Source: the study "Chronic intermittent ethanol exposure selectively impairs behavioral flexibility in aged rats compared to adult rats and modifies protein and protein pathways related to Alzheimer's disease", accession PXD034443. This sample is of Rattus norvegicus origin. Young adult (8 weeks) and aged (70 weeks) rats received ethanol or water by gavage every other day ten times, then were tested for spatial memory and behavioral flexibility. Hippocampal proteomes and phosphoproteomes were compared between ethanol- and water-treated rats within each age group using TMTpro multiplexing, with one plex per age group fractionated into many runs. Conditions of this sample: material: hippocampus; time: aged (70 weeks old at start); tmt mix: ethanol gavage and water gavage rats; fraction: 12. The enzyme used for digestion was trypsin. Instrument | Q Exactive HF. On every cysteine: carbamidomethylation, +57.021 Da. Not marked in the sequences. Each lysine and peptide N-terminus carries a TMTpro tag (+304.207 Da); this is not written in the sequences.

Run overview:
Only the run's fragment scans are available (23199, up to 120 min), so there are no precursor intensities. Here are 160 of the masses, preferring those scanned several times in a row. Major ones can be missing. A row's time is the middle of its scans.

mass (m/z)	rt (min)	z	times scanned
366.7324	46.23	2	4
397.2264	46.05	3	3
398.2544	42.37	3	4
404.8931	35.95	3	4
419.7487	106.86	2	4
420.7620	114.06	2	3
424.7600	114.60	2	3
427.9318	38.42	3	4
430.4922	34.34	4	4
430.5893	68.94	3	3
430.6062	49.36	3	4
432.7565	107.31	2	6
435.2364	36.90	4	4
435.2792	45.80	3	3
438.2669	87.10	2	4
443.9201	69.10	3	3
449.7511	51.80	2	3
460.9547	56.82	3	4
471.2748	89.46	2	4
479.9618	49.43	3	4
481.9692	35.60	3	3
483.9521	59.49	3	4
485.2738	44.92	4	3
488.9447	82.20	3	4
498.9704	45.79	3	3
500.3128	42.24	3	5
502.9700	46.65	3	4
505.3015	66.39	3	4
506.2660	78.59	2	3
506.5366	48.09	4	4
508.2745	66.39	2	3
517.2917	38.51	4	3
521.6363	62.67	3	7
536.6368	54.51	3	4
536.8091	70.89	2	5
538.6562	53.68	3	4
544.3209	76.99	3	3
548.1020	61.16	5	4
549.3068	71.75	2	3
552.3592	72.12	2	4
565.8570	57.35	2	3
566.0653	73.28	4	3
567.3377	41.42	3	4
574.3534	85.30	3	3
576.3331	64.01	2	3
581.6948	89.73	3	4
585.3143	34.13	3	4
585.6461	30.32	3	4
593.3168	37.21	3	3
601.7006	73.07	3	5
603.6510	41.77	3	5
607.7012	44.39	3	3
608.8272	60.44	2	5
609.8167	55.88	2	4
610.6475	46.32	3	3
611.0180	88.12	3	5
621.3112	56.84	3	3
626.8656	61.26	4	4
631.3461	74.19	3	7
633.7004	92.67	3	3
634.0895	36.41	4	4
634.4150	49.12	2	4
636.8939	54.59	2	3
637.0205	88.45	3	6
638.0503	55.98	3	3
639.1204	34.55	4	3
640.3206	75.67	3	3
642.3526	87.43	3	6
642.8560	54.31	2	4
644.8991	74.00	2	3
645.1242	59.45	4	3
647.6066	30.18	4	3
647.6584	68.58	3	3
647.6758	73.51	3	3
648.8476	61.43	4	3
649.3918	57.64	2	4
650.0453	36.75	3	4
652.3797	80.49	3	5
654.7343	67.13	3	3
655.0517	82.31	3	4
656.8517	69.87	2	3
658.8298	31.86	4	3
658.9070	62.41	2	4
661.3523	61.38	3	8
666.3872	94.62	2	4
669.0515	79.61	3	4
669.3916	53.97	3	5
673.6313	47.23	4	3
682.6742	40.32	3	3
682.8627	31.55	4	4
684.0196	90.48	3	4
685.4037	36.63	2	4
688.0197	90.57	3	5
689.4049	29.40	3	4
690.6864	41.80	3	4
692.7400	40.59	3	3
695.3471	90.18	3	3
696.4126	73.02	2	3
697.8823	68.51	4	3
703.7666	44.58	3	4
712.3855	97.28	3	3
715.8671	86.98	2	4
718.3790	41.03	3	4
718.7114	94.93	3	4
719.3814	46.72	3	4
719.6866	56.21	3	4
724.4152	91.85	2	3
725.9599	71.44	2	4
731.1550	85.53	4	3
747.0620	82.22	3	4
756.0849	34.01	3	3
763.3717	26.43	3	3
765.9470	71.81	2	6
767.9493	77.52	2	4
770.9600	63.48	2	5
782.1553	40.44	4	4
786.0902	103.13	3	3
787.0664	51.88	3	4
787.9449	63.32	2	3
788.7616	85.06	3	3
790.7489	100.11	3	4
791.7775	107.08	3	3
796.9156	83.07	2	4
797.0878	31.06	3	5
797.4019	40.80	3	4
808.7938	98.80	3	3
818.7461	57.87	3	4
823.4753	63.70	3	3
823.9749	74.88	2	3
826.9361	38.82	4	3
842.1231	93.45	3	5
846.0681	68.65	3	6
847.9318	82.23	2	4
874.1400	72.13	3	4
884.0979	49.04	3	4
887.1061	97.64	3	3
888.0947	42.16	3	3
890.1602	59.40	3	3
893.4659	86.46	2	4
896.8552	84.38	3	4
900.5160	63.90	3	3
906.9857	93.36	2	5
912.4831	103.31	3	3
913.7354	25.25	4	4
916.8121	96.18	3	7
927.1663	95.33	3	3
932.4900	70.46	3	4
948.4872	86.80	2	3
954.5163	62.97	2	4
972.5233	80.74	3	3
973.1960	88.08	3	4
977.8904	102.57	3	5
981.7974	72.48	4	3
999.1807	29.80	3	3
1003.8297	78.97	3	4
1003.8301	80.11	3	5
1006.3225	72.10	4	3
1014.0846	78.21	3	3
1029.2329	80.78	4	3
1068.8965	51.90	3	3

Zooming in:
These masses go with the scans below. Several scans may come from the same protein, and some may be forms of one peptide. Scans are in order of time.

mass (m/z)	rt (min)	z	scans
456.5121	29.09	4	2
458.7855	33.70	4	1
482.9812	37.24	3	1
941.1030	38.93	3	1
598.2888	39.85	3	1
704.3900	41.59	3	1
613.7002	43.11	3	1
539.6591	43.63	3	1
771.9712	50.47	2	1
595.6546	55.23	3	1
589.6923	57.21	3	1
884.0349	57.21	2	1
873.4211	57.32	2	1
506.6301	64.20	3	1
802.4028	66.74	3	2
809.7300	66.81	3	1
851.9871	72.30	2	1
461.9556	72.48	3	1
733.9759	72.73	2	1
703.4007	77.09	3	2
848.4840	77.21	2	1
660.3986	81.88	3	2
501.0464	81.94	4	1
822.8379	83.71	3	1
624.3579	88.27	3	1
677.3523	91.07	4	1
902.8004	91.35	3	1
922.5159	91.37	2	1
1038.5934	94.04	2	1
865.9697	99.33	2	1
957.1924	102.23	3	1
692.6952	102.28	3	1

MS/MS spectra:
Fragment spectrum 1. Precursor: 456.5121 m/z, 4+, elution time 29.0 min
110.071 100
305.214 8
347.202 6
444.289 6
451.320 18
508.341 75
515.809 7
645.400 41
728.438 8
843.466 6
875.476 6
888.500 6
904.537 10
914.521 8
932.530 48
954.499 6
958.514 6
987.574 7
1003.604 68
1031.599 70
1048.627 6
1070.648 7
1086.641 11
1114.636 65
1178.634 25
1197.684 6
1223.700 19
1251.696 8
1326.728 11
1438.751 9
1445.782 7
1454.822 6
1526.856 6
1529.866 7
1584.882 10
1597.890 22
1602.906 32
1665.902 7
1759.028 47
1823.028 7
Possible sequences:
1. RPCLTVM(+15.99)HGK, probability 99%
Explained peaks: 110.071 (immonium H), 508.341 (y_2), 1031.599 (b_6), 1003.604 (a_6), 1114.636 (b_7-CH4SO), 932.530 (b_5), 645.400 (y_3), 1178.634 (b_7), 451.320 (y_1), 904.537 (a_5), 728.438 (y_4-CH4SO), 914.521 (b_5-H2O), 305.214 (whole tag), 1251.696 (b_8-CH4SO), 1823.028 (parent)

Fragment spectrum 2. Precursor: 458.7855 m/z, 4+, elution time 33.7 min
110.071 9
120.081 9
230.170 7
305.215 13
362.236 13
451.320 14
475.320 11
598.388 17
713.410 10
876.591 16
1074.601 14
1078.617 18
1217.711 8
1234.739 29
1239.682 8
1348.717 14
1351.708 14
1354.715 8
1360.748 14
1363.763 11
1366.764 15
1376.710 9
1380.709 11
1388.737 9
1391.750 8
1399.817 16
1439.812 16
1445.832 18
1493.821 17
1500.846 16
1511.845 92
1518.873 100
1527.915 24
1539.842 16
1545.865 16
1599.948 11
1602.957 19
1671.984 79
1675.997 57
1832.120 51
Possible sequences:
1. KRPEDFK, probability 90%
Explained peaks: 1832.120 (parent), 1234.739 (b_5), 598.388 (y_2), 876.591 (b_2-NH3), 451.320 (y_1), 305.215 (whole tag), 713.410 (y_3), 120.081 (immonium F), 1217.711 (b_5-NH3)

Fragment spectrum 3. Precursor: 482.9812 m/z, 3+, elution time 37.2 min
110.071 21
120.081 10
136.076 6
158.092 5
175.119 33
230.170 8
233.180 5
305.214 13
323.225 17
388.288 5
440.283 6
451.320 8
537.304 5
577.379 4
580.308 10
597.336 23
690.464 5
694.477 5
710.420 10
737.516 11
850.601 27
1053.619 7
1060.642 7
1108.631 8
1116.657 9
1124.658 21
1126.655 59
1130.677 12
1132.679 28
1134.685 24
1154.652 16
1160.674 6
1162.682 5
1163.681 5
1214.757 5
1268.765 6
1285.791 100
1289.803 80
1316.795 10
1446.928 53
Possible sequences:
1. KLPPVER, probability 80%
2. KIPPDLR, probability 15%
Different peptides fit this precursor.
Explained peaks for the first candidate: 1446.928 (parent), 175.119 (y_1), 850.601 (b_2), 597.336 (y_5), 305.214 (whole tag), 737.516 (b_1), 710.420 (y_6), 580.308 (y_5-NH3), 158.092 (y_1-NH3)

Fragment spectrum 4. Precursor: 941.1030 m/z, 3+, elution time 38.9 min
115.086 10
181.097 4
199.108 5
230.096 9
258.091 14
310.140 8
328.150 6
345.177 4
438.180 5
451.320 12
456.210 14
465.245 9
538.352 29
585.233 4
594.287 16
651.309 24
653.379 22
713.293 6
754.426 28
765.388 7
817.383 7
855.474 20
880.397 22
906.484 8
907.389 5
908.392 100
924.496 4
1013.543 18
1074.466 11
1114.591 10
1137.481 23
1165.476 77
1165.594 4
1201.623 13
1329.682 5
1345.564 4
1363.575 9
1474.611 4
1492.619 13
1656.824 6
Possible sequences:
1. CEGPCPCPTEQSTASTTDSK, probability 99%
Explained peaks: 908.392 (b_5), 1165.476 (b_7), 538.352 (y_2), 754.426 (y_4), 651.309 (b_3), 1137.481 (a_7), 880.397 (a_5), 653.379 (y_3), 855.474 (y_5), 1013.543 (y_7), 594.287 (b_2), 258.091 (int(PC)), 456.210 (int(PTEQ)), 1201.623 (y_9), 1492.619 (b_10), 451.320 (y_1), 1114.591 (y_8), 1363.575 (b_9), 230.096 (int(PC-CO)), 465.245 (b_1), 310.140 (int(PTE-H2O)), 328.150 (int(PTE)), 1656.824 (y_13), 713.293 (int(PCPTEQ)), 199.108 (int(PT)), 1329.682 (y_10), 181.097 (int(PT-H2O)), 585.233 (int(PCPTE)), 1474.611 (b_10-H2O), 1345.564 (b_9-H2O), 924.496 (y_6-H2O)

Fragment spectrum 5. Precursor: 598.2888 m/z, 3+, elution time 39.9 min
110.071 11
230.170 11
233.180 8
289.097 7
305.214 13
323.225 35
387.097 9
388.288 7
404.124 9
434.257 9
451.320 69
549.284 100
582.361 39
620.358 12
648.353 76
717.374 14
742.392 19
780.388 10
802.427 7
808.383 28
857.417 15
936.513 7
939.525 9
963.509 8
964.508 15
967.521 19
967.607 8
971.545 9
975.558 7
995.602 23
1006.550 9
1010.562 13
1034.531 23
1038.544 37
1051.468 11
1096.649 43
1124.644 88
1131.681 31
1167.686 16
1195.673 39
Possible sequences:
1. EDVCQDCMK, probability 99%
Explained peaks: 549.284 (b_2), 648.353 (b_3), 451.320 (y_1), 582.361 (y_2), 808.383 (b_4), 742.392 (y_3), 857.417 (y_4), 305.214 (whole tag), 620.358 (a_3), 1051.468 (b_6), 780.388 (a_4), 434.257 (b_1), 404.124 (int(CQD)), 289.097 (int(CQ))

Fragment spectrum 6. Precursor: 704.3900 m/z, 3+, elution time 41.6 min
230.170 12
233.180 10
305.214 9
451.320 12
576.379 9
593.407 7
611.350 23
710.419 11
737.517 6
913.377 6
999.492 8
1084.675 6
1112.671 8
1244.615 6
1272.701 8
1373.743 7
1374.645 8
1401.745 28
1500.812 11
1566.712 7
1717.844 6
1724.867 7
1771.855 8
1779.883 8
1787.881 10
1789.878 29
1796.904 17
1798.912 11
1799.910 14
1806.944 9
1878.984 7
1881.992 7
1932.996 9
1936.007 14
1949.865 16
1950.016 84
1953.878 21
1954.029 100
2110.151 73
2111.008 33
Possible sequences:
1. KNGGFCEVCK, probability 99%
Explained peaks: 1401.745 (b_7), 611.350 (y_2), 451.320 (y_1), 1500.812 (b_8), 710.419 (y_3), 305.214 (whole tag), 1272.701 (b_6), 1112.671 (b_5), 1374.645 (y_9), 999.492 (y_5), 1373.743 (a_7), 1084.675 (a_5), 737.517 (b_1)

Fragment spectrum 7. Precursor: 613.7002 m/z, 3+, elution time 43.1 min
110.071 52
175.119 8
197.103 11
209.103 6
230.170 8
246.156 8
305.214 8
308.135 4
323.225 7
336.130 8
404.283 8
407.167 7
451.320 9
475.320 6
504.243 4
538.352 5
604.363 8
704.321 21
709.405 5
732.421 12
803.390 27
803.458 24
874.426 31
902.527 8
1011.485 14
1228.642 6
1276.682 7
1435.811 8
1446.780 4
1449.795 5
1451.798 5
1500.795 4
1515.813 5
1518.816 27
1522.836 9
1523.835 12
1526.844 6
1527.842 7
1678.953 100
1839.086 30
Possible sequences:
1. VYMKEEK, probability 30%
Explained peaks: 1839.086 (parent), 451.320 (y_1), 1435.811 (y_6), 404.283 (b_1), 305.214 (whole tag), 709.405 (y_3)

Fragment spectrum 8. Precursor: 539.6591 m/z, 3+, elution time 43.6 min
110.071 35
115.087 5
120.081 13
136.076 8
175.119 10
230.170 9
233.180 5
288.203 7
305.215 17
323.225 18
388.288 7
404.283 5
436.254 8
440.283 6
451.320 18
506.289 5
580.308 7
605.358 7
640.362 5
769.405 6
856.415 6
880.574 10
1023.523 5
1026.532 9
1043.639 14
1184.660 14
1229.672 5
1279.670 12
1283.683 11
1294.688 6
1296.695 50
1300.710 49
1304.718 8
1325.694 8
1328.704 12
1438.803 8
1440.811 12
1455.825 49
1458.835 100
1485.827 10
Possible sequences:
1. SFTEQLRK, probability 90%
Explained peaks: 451.320 (y_1), 305.215 (whole tag), 120.081 (immonium F), 769.405 (b_4), 640.362 (b_3)

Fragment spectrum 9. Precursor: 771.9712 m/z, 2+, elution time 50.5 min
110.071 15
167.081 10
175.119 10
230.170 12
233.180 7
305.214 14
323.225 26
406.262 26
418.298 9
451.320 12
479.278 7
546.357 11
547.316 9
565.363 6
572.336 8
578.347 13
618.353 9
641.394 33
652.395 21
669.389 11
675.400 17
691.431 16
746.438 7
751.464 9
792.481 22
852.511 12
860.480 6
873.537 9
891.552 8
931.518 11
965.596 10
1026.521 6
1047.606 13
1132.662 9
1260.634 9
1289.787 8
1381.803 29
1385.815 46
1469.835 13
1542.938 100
Possible sequences:
1. SSVLTVSNK, probability 99%
Explained peaks: 1542.938 (parent), 792.481 (b_5), 652.395 (y_3), 691.431 (b_4), 305.214 (whole tag), 578.347 (b_3), 852.511 (y_5), 451.320 (y_1), 965.596 (y_6), 751.464 (y_4), 873.537 (b_6-H2O), 891.552 (b_6), 479.278 (b_2), 565.363 (y_2)

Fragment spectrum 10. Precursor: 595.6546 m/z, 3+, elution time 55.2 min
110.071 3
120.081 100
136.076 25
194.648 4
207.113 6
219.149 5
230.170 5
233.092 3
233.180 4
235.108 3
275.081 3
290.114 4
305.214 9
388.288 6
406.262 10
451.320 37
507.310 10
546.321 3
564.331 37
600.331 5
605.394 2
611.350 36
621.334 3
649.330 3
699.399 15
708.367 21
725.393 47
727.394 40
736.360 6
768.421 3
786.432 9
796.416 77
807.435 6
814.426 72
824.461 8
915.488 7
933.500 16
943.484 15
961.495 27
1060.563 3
Possible sequences:
1. TTGYSFVNCK, probability 99%
Explained peaks: 120.081 (immonium F), 796.416 (b_5-H2O), 814.426 (b_5), 725.393 (y_3), 727.394 (b_4), 451.320 (y_1), 564.331 (b_3), 611.350 (y_2), 961.495 (b_6), 136.076 (immonium Y), 708.367 (y_3-NH3), 933.500 (a_6), 699.399 (a_4), 943.484 (b_6-H2O), 406.262 (b_1), 507.310 (b_2), 305.214 (whole tag), 786.432 (a_5), 824.461 (y_4), 207.113 (int(SF-CO)), 807.435 (y_4-NH3), 546.321 (b_3-H2O), 1060.563 (b_7), 235.108 (int(SF)), 275.081 (int(NC))

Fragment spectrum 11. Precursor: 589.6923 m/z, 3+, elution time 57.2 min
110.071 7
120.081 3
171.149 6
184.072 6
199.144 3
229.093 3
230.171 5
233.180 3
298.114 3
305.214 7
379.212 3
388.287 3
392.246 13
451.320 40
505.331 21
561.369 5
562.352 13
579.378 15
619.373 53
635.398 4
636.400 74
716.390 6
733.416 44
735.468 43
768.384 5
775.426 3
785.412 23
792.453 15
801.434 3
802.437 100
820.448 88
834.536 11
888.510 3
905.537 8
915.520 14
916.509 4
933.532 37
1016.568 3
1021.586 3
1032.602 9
Possible sequences:
1. SINNSLVVGQK, probability 99%
Explained peaks: 802.437 (b_5-H2O), 820.448 (b_5), 636.400 (y_3), 619.373 (b_3), 733.416 (b_4), 735.468 (y_4), 451.320 (y_1), 933.532 (b_6), 505.331 (b_2), 792.453 (a_5), 579.378 (y_2), 915.520 (b_6-H2O), 392.246 (b_1), 562.352 (y_2-NH3), 834.536 (y_5), 1032.602 (b_7), 905.537 (a_6), 305.214 (whole tag), 716.390 (b_4-NH3), 171.149 (int(VV-CO)), 561.369 (y_2-H2O), 916.509 (b_6-NH3), 199.144 (int(VV)), 229.093 (int(NN))

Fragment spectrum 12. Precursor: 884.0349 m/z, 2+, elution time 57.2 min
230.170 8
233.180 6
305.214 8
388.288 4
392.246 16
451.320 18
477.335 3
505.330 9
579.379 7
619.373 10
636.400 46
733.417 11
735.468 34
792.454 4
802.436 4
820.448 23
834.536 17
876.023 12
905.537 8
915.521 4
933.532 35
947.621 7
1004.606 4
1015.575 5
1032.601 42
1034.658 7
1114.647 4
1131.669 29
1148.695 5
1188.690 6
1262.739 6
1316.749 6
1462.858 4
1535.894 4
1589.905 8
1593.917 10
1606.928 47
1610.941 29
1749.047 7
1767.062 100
Same neutral mass as scan 11, at another charge and at about the same time. The peaks in common include scan 11's b_5, b_6, b_7, y_1, y_2, y_3, y_4 and y_5.
Possible sequences:
1. SINNSLVVGQK, probability 99%
Explained peaks: 1767.062 (parent), 636.400 (y_3), 1032.601 (b_7), 933.532 (b_6), 735.468 (y_4), 1131.669 (b_8), 820.448 (b_5), 451.320 (y_1), 834.536 (y_5), 392.246 (b_1), 733.417 (b_4), 619.373 (b_3), 505.330 (b_2), 905.537 (a_6), 305.214 (whole tag), 1034.658 (y_7), 947.621 (y_6), 579.379 (y_2), 1262.739 (y_9), 1316.749 (b_10), 1188.690 (b_9), 1148.695 (y_8), 1015.575 (b_7-NH3), 1004.606 (a_7), 915.521 (b_6-H2O), 802.436 (b_5-H2O), 792.454 (a_5), 1114.647 (b_8-NH3), 477.335 (a_2)

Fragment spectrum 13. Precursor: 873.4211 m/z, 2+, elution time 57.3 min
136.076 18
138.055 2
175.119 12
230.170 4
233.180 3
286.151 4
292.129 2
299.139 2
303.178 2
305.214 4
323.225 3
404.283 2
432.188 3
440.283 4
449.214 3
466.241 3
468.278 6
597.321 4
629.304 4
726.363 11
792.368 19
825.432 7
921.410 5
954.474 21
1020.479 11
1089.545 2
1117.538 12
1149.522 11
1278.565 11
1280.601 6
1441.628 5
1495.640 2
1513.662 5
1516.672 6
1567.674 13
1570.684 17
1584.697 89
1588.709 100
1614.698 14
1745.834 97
Possible sequences:
1. YEEVEYYYQR, probability 99%
Explained peaks: 1745.834 (parent), 954.474 (b_5), 792.368 (y_5), 136.076 (immonium Y), 175.119 (y_1), 1117.538 (b_6), 1020.479 (y_7), 726.363 (b_3), 1149.522 (y_8), 1278.565 (y_9), 825.432 (b_4), 468.278 (b_1), 1280.601 (b_7), 921.410 (y_6), 305.214 (whole tag), 597.321 (b_2), 286.151 (y_2-NH3), 440.283 (a_1), 629.304 (y_4), 449.214 (y_3-NH3), 466.241 (y_3), 1089.545 (a_6), 303.178 (y_2)

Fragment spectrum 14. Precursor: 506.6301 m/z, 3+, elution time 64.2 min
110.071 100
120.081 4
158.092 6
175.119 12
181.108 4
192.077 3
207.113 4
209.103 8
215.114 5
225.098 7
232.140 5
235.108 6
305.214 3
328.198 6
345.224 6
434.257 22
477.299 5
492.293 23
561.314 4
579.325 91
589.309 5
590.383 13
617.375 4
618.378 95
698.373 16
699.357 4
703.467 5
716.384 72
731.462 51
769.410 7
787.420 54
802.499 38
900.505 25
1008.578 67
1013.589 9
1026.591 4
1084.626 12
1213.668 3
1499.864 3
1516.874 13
Possible sequences:
1. EALLAHSFLGR, probability 99%
Explained peaks: 110.071 (immonium H), 618.378 (b_3), 579.325 (y_5), 716.384 (y_6), 1008.578 (b_7-H2O), 787.420 (y_7), 731.462 (b_4), 802.499 (b_5), 900.505 (y_8), 492.293 (y_4), 434.257 (b_1), 698.373 (y_6-H2O), 590.383 (a_3), 1084.626 (y_10), 175.119 (y_1), 1013.589 (y_9), 209.103 (int(AH)), 769.410 (y_7-H2O), 225.098 (int(HS)), 345.224 (y_3), 235.108 (int(SF)), 158.092 (y_1-NH3), 328.198 (y_3-NH3), 703.467 (a_4), 215.114 (y_2-NH3), 232.140 (y_2), 477.299 (a_2), 699.357 (y_6-NH3), 181.108 (int(AH-CO)), 207.113 (int(SF-CO)), 1026.591 (b_7), 561.314 (y_5-H2O), 120.081 (immonium F), 305.214 (whole tag)

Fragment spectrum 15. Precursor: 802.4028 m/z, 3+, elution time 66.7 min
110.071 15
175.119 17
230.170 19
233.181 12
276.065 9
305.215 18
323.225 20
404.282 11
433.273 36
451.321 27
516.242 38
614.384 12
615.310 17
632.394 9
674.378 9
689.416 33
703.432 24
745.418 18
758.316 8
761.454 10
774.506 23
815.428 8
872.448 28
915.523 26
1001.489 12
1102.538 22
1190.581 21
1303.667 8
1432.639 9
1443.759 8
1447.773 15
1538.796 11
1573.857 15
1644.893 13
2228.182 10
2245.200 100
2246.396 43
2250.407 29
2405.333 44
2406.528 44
Possible sequences:
1. QPSGAGLCDITEGTVVPEDR, probability 99%
Explained peaks: 516.242 (y_4), 433.273 (b_1), 872.448 (y_8), 915.523 (b_7), 1102.538 (y_10), 1190.581 (b_9), 305.215 (whole tag), 745.418 (b_5), 175.119 (y_1), 615.310 (y_5), 1001.489 (y_9), 674.378 (b_4), 1303.667 (b_10), 815.428 (y_7)

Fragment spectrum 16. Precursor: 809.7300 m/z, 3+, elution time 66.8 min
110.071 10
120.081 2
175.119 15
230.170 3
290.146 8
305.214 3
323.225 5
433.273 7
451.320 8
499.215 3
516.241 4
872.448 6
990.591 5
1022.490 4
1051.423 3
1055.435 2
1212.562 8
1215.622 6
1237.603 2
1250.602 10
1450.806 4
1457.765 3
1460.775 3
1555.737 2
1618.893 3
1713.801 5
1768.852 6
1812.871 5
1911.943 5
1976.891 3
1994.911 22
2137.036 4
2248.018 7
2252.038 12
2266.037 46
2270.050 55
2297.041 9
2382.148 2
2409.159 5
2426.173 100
Possible sequences:
1. QPSGAGLCDITEGTVVPEDR, carrying a sodium ion in place of a proton (+21.982 Da) at an undetermined site, probability 40%
Explained peaks: 1994.911 (y_19), 175.119 (y_1), 1212.562 (b_9), 290.146 (y_2), 433.273 (b_1), 1215.622 (y_11), 872.448 (y_8), 1911.943 (b_16), 1812.871 (b_15), 1713.801 (b_14), 516.241 (y_4), 305.214 (whole tag), 499.215 (y_4-NH3), 1976.891 (y_19-H2O), 1555.737 (b_12)

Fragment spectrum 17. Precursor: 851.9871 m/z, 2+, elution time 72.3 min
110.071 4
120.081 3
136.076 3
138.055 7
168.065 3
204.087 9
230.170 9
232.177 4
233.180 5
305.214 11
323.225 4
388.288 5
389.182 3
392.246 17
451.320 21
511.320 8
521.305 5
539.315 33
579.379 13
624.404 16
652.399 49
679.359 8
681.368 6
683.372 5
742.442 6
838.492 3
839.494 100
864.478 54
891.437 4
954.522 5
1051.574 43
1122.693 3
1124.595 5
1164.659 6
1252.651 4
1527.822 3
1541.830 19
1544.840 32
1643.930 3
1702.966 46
Possible sequences:
1. SFLPDPYQK, probability 99%
Explained peaks: 839.494 (y_4), 864.478 (b_5), 652.399 (b_3), 1702.966 (parent), 1051.574 (y_6), 539.315 (b_2), 451.320 (y_1), 392.246 (b_1), 624.404 (a_3), 579.379 (y_2), 305.214 (whole tag), 511.320 (a_2), 742.442 (y_3), 1164.659 (y_7), 521.305 (b_2-H2O), 954.522 (y_5), 1124.595 (b_7), 1252.651 (b_8), 120.081 (immonium F), 389.182 (int(PYQ)), 136.076 (immonium Y)

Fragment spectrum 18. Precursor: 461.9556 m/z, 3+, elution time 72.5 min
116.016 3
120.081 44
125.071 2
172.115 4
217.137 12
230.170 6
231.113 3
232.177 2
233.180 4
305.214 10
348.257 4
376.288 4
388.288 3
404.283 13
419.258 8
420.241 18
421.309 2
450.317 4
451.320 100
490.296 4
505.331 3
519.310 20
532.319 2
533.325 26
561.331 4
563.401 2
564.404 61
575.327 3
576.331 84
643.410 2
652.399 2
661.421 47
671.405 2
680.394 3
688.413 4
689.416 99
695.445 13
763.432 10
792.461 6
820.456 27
Possible sequences:
1. VDGLMLK, probability 99%
Explained peaks: 451.320 (y_1), 689.416 (b_4), 576.331 (b_3), 564.404 (y_2), 661.421 (a_4), 820.456 (b_5), 519.310 (b_2), 404.283 (b_1), 695.445 (y_3), 305.214 (whole tag), 792.461 (a_5), 376.288 (a_1), 671.405 (b_4-H2O)

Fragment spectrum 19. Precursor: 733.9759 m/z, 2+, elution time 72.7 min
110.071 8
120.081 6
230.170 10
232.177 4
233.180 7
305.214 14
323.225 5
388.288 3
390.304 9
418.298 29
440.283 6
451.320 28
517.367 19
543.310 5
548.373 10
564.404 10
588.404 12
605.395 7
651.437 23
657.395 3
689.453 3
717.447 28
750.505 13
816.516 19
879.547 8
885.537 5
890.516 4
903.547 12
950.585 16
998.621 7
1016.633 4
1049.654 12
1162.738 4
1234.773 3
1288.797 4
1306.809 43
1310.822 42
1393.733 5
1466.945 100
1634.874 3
Possible sequences:
1. LVAEVSLK, probability 99%
Explained peaks: 1466.945 (parent), 418.298 (b_1), 451.320 (y_1), 717.447 (b_4), 651.437 (y_3), 517.367 (b_2), 816.516 (b_5), 950.585 (y_6), 305.214 (whole tag), 750.505 (y_4), 903.547 (b_6), 588.404 (b_3), 1049.654 (y_7), 564.404 (y_2), 390.304 (a_1), 879.547 (y_5), 998.621 (b_7-H2O), 885.537 (b_6-H2O), 1016.633 (b_7), 689.453 (a_4)

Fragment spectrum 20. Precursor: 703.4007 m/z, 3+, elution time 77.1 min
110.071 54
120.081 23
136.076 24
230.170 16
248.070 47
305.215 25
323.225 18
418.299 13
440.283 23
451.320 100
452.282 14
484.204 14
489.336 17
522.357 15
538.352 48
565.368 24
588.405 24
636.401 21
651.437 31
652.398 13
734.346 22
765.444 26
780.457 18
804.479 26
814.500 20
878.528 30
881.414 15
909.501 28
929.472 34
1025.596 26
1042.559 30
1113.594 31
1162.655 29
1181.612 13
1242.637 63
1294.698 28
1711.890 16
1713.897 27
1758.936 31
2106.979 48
Possible sequences:
1. FISQETGNLYISK, probability 99%
Explained peaks: 451.320 (y_1), 538.352 (y_2), 651.437 (y_3), 909.501 (b_5), 1294.698 (b_9), 305.215 (whole tag), 136.076 (immonium Y), 565.368 (b_2), 120.081 (immonium F), 814.500 (y_4), 780.457 (b_4), 452.282 (b_1), 1181.612 (b_8), 652.398 (b_3)

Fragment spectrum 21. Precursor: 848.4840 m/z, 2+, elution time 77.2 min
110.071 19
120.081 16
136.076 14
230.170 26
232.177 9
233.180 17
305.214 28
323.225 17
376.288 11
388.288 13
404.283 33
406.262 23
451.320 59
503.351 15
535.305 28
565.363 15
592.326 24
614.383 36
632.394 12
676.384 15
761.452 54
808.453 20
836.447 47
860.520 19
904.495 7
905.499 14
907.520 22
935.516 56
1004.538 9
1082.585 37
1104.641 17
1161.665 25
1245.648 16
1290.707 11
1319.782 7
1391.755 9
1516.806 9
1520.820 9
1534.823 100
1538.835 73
Possible sequences:
1. TEGPFVFYK, probability 99%
Explained peaks: 451.320 (y_1), 935.516 (b_6), 761.452 (y_3), 836.447 (b_5), 1082.585 (b_7), 614.383 (y_2), 305.214 (whole tag), 535.305 (b_2), 1161.665 (y_7), 592.326 (b_3), 406.262 (b_1), 907.520 (a_6), 808.453 (a_5), 860.520 (y_4), 1104.641 (y_6), 120.081 (immonium F), 1245.648 (b_8), 136.076 (immonium Y), 1290.707 (y_8)

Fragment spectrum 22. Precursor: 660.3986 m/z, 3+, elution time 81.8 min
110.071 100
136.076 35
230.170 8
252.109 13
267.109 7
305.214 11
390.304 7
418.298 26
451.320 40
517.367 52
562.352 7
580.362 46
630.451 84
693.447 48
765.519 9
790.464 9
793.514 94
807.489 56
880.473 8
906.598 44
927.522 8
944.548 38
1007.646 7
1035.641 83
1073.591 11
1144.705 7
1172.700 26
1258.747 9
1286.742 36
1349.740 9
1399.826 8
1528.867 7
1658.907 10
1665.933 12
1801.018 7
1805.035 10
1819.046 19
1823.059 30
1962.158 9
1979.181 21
Possible sequences:
1. LVIYLEHNLEK, probability 99%
Explained peaks: 110.071 (immonium H), 793.514 (b_4), 630.451 (b_3), 1035.641 (b_6), 807.489 (y_4), 517.367 (b_2), 693.447 (y_3), 580.362 (y_2), 906.598 (b_5), 451.320 (y_1), 944.548 (y_5), 1286.742 (b_8), 136.076 (immonium Y), 1172.700 (b_7), 418.298 (b_1), 1979.181 (parent), 252.109 (int(HN)), 1073.591 (y_6), 305.214 (whole tag), 790.464 (y_4-NH3), 1349.740 (y_8), 1258.747 (a_8), 765.519 (a_4), 927.522 (y_5-NH3), 1399.826 (b_9), 1528.867 (b_10), 267.109 (int(EH)), 562.352 (y_2-H2O), 390.304 (a_1), 1007.646 (a_6), 1144.705 (a_7)

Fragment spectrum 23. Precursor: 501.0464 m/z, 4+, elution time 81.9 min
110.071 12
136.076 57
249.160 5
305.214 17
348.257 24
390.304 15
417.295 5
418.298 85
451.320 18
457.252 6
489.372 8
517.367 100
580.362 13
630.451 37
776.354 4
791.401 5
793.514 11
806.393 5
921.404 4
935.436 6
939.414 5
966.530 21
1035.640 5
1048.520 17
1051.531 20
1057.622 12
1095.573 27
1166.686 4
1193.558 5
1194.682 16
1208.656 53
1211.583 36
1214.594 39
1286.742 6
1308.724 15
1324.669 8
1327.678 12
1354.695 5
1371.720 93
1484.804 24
Against scan 22, this peptide measures about 21.98 Da heavier. Shared peaks include scan 22's b_1, b_2, b_3, b_4, y_1 and y_2. Shifted by that mass: that scan's b_6 to 1057.622, b_7 to 1194.682, b_8 to 1308.724, y_6 to 1095.573, y_8 to 1371.720.
Possible sequences:
1. LVIYLEHNLEK, carrying a sodium ion in place of a proton (+21.982 Da) at an undetermined site, probability 90%
Explained peaks: 517.367 (b_2), 1371.720 (y_8), 418.298 (b_1), 136.076 (immonium Y), 1208.656 (y_7), 630.451 (b_3), 1095.573 (y_6), 1484.804 (y_9), 451.320 (y_1), 305.214 (whole tag), 1194.682 (b_7), 1308.724 (b_8), 390.304 (a_1), 580.362 (y_2), 110.071 (immonium H), 1057.622 (b_6), 793.514 (b_4), 489.372 (a_2), 1354.695 (y_8-NH3), 1166.686 (a_7)

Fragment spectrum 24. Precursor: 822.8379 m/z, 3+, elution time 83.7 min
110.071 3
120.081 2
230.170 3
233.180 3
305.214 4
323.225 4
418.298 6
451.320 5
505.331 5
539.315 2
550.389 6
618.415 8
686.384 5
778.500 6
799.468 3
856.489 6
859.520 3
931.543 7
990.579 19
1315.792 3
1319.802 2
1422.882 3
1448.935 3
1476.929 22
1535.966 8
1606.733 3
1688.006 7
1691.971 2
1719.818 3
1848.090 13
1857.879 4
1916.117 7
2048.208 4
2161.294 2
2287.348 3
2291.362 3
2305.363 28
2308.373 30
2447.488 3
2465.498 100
Possible sequences:
1. LSLPTDLKPDLDVK, probability 99%
Explained peaks: 1476.929 (b_8), 990.579 (y_6), 618.415 (b_3), 1535.966 (y_8), 931.543 (b_6), 550.389 (y_2), 778.500 (y_4), 418.298 (b_1), 451.320 (y_1), 505.331 (b_2), 305.214 (whole tag), 859.520 (int(PTDLK)), 1422.882 (y_7), 1448.935 (a_8)

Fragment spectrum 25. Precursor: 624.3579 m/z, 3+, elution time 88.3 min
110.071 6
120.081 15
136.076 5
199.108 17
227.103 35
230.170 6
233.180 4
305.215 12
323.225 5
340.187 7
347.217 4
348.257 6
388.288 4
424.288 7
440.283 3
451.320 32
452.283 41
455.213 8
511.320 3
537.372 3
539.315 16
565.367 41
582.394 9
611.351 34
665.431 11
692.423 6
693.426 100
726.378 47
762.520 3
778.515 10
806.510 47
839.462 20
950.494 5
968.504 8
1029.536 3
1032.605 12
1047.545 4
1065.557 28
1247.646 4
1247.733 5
Possible sequences:
1. FLQLPEIDCK, probability 99%
Explained peaks: 693.426 (b_3), 806.510 (b_4), 726.378 (y_3), 452.283 (b_1), 565.367 (b_2), 227.103 (int(PE)), 611.351 (y_2), 451.320 (y_1), 1065.557 (y_6), 839.462 (y_4), 199.108 (int(PE-CO)), 120.081 (immonium F), 305.215 (whole tag), 1032.605 (b_6), 665.431 (a_3), 778.515 (a_4), 455.213 (int(PEID)), 968.504 (y_5), 340.187 (int(LPE)), 424.288 (a_1), 950.494 (y_5-H2O), 1047.545 (y_6-H2O), 537.372 (a_2)

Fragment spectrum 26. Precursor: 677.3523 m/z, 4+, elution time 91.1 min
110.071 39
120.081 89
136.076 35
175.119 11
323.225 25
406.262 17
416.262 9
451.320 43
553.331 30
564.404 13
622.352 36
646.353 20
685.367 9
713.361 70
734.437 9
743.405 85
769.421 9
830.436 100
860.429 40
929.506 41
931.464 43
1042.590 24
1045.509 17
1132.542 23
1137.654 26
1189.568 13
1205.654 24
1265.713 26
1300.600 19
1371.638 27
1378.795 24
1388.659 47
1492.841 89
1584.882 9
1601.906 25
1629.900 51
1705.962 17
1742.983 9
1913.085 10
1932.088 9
Possible sequences:
1. TFCFANSGQALYLVSPTEIQR, probability 99%
Explained peaks: 830.436 (y_7), 120.081 (immonium F), 743.405 (y_6), 713.361 (b_3), 1388.659 (b_10), 931.464 (b_5), 929.506 (y_8), 860.429 (b_4), 136.076 (immonium Y), 553.331 (b_2), 1371.638 (b_10-NH3), 1042.590 (y_9), 1205.654 (y_10), 1132.542 (b_7), 646.353 (y_5), 1300.600 (b_9-NH3), 1045.509 (b_6), 406.262 (b_1), 1189.568 (b_8), 175.119 (y_1), 685.367 (a_3), 416.262 (y_3)

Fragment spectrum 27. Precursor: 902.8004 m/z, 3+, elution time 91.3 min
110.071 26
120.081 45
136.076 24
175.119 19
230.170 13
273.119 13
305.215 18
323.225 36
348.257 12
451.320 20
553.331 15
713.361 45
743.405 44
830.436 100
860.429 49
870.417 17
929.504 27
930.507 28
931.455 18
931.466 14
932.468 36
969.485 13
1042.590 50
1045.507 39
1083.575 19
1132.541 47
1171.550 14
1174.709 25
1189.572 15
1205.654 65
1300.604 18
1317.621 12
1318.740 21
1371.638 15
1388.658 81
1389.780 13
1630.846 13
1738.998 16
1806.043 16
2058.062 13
The same neutral mass as scan 26, in a different charge state and at about the same time. The peaks in common include that scan's b_8, b_10, y_1, y_6, y_7, y_8, y_9 and y_10.
Possible sequences:
1. TFCFANSGQALYLVSPTEIQR, probability 99%
Explained peaks: 830.436 (y_7), 1388.658 (b_10), 1205.654 (y_10), 1042.590 (y_9), 860.429 (b_4), 1132.541 (b_7), 120.081 (immonium F), 713.361 (b_3), 743.405 (y_6), 1045.507 (b_6), 930.507 (y_8 13C), 929.504 (y_8), 136.076 (immonium Y), 1318.740 (y_11), 175.119 (y_1), 1300.604 (b_9-NH3), 305.215 (whole tag), 1189.572 (b_8), 1371.638 (b_10-NH3), 553.331 (b_2), 931.466 (b_5), 1171.550 (b_8-H2O), 273.119 (int(ANS)), 1389.780 (y_12), 1317.621 (b_9)

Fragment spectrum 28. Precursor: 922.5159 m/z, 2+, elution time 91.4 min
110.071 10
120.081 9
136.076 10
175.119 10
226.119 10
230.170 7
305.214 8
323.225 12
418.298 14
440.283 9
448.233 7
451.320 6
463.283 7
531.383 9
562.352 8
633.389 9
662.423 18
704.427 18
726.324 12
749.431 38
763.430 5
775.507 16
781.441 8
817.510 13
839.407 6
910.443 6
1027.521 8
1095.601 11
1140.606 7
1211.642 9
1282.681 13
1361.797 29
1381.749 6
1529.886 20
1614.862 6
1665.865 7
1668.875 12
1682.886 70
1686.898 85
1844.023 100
Possible sequences:
1. GTVAAIYDVTLNFR, probability 99%
Explained peaks: 1844.023 (parent), 749.431 (y_6), 704.427 (b_5), 817.510 (b_6), 1282.681 (y_11), 1095.601 (b_8), 136.076 (immonium Y), 175.119 (y_1), 120.081 (immonium F), 633.389 (b_4), 1211.642 (y_10), 305.214 (whole tag), 1027.521 (y_8), 562.352 (b_3), 463.283 (b_2), 1140.606 (y_9), 1381.749 (y_12)

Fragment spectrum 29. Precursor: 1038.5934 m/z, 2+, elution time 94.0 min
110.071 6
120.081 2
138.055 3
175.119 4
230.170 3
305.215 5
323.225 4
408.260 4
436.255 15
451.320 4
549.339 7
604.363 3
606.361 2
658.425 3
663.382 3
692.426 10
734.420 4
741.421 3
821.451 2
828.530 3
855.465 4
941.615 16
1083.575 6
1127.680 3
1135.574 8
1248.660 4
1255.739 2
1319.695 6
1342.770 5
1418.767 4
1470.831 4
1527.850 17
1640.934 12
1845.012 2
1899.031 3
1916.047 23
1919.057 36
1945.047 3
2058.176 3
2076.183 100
Possible sequences:
1. MIGGASQADLAVLVISAR, probability 99%
Explained peaks: 2076.183 (parent), 1527.850 (y_16), 941.615 (y_9), 436.255 (b_1), 1640.934 (y_17), 1135.574 (b_9), 549.339 (b_2), 1319.695 (b_11), 1342.770 (y_13), 305.215 (whole tag), 1470.831 (y_15), 1248.660 (b_10), 734.420 (b_5), 1418.767 (b_12), 175.119 (y_1), 408.260 (a_1), 1127.680 (y_11), 663.382 (b_4), 658.425 (y_6), 828.530 (y_8), 606.361 (b_3), 1255.739 (y_12), 821.451 (b_6)

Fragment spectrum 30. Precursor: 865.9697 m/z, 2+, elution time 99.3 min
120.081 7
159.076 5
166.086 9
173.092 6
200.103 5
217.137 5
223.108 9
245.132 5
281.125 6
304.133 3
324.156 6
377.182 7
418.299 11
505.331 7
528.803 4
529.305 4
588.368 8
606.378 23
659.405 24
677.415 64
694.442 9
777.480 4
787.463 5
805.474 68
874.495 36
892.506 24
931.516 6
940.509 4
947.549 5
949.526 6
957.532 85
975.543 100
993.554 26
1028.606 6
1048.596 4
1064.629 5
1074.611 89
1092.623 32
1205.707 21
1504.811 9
Possible sequences:
1. LSTAQSTVLMATGF, probability 99%
Explained peaks: 975.543 (b_7-H2O), 1074.611 (b_8-H2O), 805.474 (b_5), 677.415 (b_4), 874.495 (b_6-H2O), 1092.623 (b_8), 993.554 (b_7), 892.506 (b_6), 659.405 (b_4-H2O), 606.378 (b_3), 1205.707 (b_9), 418.299 (b_1), 223.108 (y_2), 166.086 (y_1), 588.368 (b_3-H2O), 505.331 (b_2), 120.081 (immonium F), 377.182 (y_4-H2O), 173.092 (int(TA)), 324.156 (y_3), 200.103 (int(AQ)), 159.076 (int(TG)), 245.132 (int(LM)), 787.463 (b_5-H2O), 1064.629 (a_8), 217.137 (int(LM-CO)), 777.480 (a_5), 304.133 (int(MAT))

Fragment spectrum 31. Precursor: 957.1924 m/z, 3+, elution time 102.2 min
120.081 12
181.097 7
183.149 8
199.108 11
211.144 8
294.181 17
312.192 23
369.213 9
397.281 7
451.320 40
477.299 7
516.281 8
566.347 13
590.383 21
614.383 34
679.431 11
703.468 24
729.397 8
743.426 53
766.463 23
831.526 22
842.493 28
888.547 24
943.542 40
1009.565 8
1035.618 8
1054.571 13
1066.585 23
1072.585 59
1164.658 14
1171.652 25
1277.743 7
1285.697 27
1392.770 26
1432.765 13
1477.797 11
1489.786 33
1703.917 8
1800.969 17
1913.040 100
Possible sequences:
1. TALLQGFELDPSNLGGWSLDK, probability 99%
Explained peaks: 451.320 (y_1), 1392.770 (b_10), 703.468 (b_4), 888.547 (b_6), 766.463 (y_4), 1066.585 (y_7), 831.526 (b_5), 590.383 (b_3), 1164.658 (b_8), 566.347 (y_2), 120.081 (immonium F), 1477.797 (y_11), 679.431 (y_3), 1035.618 (b_7), 1009.565 (y_6), 1277.743 (b_9), 477.299 (b_2)

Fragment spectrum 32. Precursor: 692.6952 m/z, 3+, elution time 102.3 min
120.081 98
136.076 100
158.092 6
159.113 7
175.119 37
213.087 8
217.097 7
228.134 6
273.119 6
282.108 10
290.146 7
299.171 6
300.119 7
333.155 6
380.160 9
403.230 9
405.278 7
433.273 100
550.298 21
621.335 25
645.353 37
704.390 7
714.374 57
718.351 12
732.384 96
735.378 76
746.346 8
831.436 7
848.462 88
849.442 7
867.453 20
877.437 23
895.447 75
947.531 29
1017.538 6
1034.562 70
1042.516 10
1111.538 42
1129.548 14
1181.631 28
Possible sequences:
1. QPDSYFSVLNAFLDR, probability 99%
Explained peaks: 136.076 (immonium Y), 433.273 (b_1), 120.081 (immonium F), 732.384 (b_4), 848.462 (y_7), 735.378 (y_6), 895.447 (b_5), 1034.562 (y_9), 714.374 (b_4-H2O), 1111.538 (b_7-H2O), 175.119 (y_1), 645.353 (b_3), 947.531 (y_8), 1181.631 (y_10), 621.335 (y_5), 877.437 (b_5-H2O), 550.298 (y_4), 867.453 (a_5), 1129.548 (b_7), 718.351 (y_6-NH3), 1042.516 (b_6), 282.108 (int(PDS-H2O)), 403.230 (y_3), 213.087 (int(PD)), 300.119 (int(PDS)), 405.278 (a_1), 704.390 (a_4), 290.146 (y_2), 831.436 (y_7-NH3), 1017.538 (y_9-NH3), 273.119 (y_2-NH3), 228.134 (int(LN)), 299.171 (int(LNA)), 158.092 (y_1-NH3), 333.155 (int(NAF))

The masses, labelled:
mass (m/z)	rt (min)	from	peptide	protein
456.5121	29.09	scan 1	RPCLTVM(+15.99)HGK	Stxbp5
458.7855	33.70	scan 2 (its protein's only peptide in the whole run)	KRPEDFK	Pdpk1 (rests on one peptide)
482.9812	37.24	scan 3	KLPPVER (uncertain)	Tmem143, if the peptide is right
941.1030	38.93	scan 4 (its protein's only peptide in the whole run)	CEGPCPCPTEQSTASTTDSK	Spock2 (rests on one peptide)
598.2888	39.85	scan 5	EDVCQDCMK	Psap
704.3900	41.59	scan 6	KNGGFCEVCK	Psap
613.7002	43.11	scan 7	VYMKEEK (only a guess)	Klc1, if the peptide is right
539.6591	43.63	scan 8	SFTEQLRK	Ago2
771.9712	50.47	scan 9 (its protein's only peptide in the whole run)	SSVLTVSNK	Nup214 (rests on one peptide)
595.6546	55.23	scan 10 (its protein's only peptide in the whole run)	TTGYSFVNCK	Tsfm (rests on one peptide)
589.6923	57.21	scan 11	SINNSLVVGQK	Tgm2
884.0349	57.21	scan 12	SINNSLVVGQK	Tgm2
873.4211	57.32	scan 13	YEEVEYYYQR	Klc1
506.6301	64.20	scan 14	EALLAHSFLGR	Tmem143
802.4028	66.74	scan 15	QPSGAGLCDITEGTVVPEDR	Stxbp5
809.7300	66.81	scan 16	QPSGAGLCDITEGTVVPEDR with a sodium ion in place of a proton (+21.982 Da); the site is not settled (only a guess)	Stxbp5, if the peptide is right
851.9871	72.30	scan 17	SFLPDPYQK	Psap
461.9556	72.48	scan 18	VDGLMLK	Bltp3b
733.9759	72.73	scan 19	LVAEVSLK	Tgm2
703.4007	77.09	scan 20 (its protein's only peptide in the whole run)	FISQETGNLYISK	Cntn5 (rests on one peptide)
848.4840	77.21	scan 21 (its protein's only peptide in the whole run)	TEGPFVFYK	Slc25a19 (rests on one peptide)
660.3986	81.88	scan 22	LVIYLEHNLEK	Psap
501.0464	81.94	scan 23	LVIYLEHNLEK with a sodium ion in place of a proton (+21.982 Da); the site is not settled	Psap
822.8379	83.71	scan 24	LSLPTDLKPDLDVK	Stxbp5
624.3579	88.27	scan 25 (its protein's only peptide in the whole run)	FLQLPEIDCK	B3galt5 (rests on one peptide)
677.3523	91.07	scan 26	TFCFANSGQALYLVSPTEIQR	Stxbp5
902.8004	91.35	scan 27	TFCFANSGQALYLVSPTEIQR	Stxbp5
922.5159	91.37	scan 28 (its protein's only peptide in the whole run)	GTVAAIYDVTLNFR	Agpat3 (rests on one peptide)
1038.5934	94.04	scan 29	MIGGASQADLAVLVISAR	Gspt1
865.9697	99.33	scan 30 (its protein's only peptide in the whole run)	LSTAQSTVLMATGF	Mpc2 (rests on one peptide)
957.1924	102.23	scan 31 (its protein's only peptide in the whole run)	TALLQGFELDPSNLGGWSLDK	Tenm2 (rests on one peptide)
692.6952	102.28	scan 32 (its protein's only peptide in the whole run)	QPDSYFSVLNAFLDR	Atg4b (rests on one peptide)

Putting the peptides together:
- Scans 1, 15, 24, 26 and 27: 4 peptides of Syntaxin-binding protein 5 (Stxbp5, Q9WU70). These scans cover residues 325-334, 691-710, 759-772 and 996-1016 of its 1152 residues. Scan 16 may belong here too.
- Scans 5, 6, 17, 22 and 23: 4 peptides of Prosaposin (Psap, P10960). These scans cover residues 194-202, 434-443, 445-455 and 471-479 of its 554 residues.
- Scans 11, 12 and 19: 2 peptides of Protein-glutamine gamma-glutamyltransferase 2 (Tgm2, Q9WVJ6). These scans cover residues 415-425 and 602-609 of its 686 residues.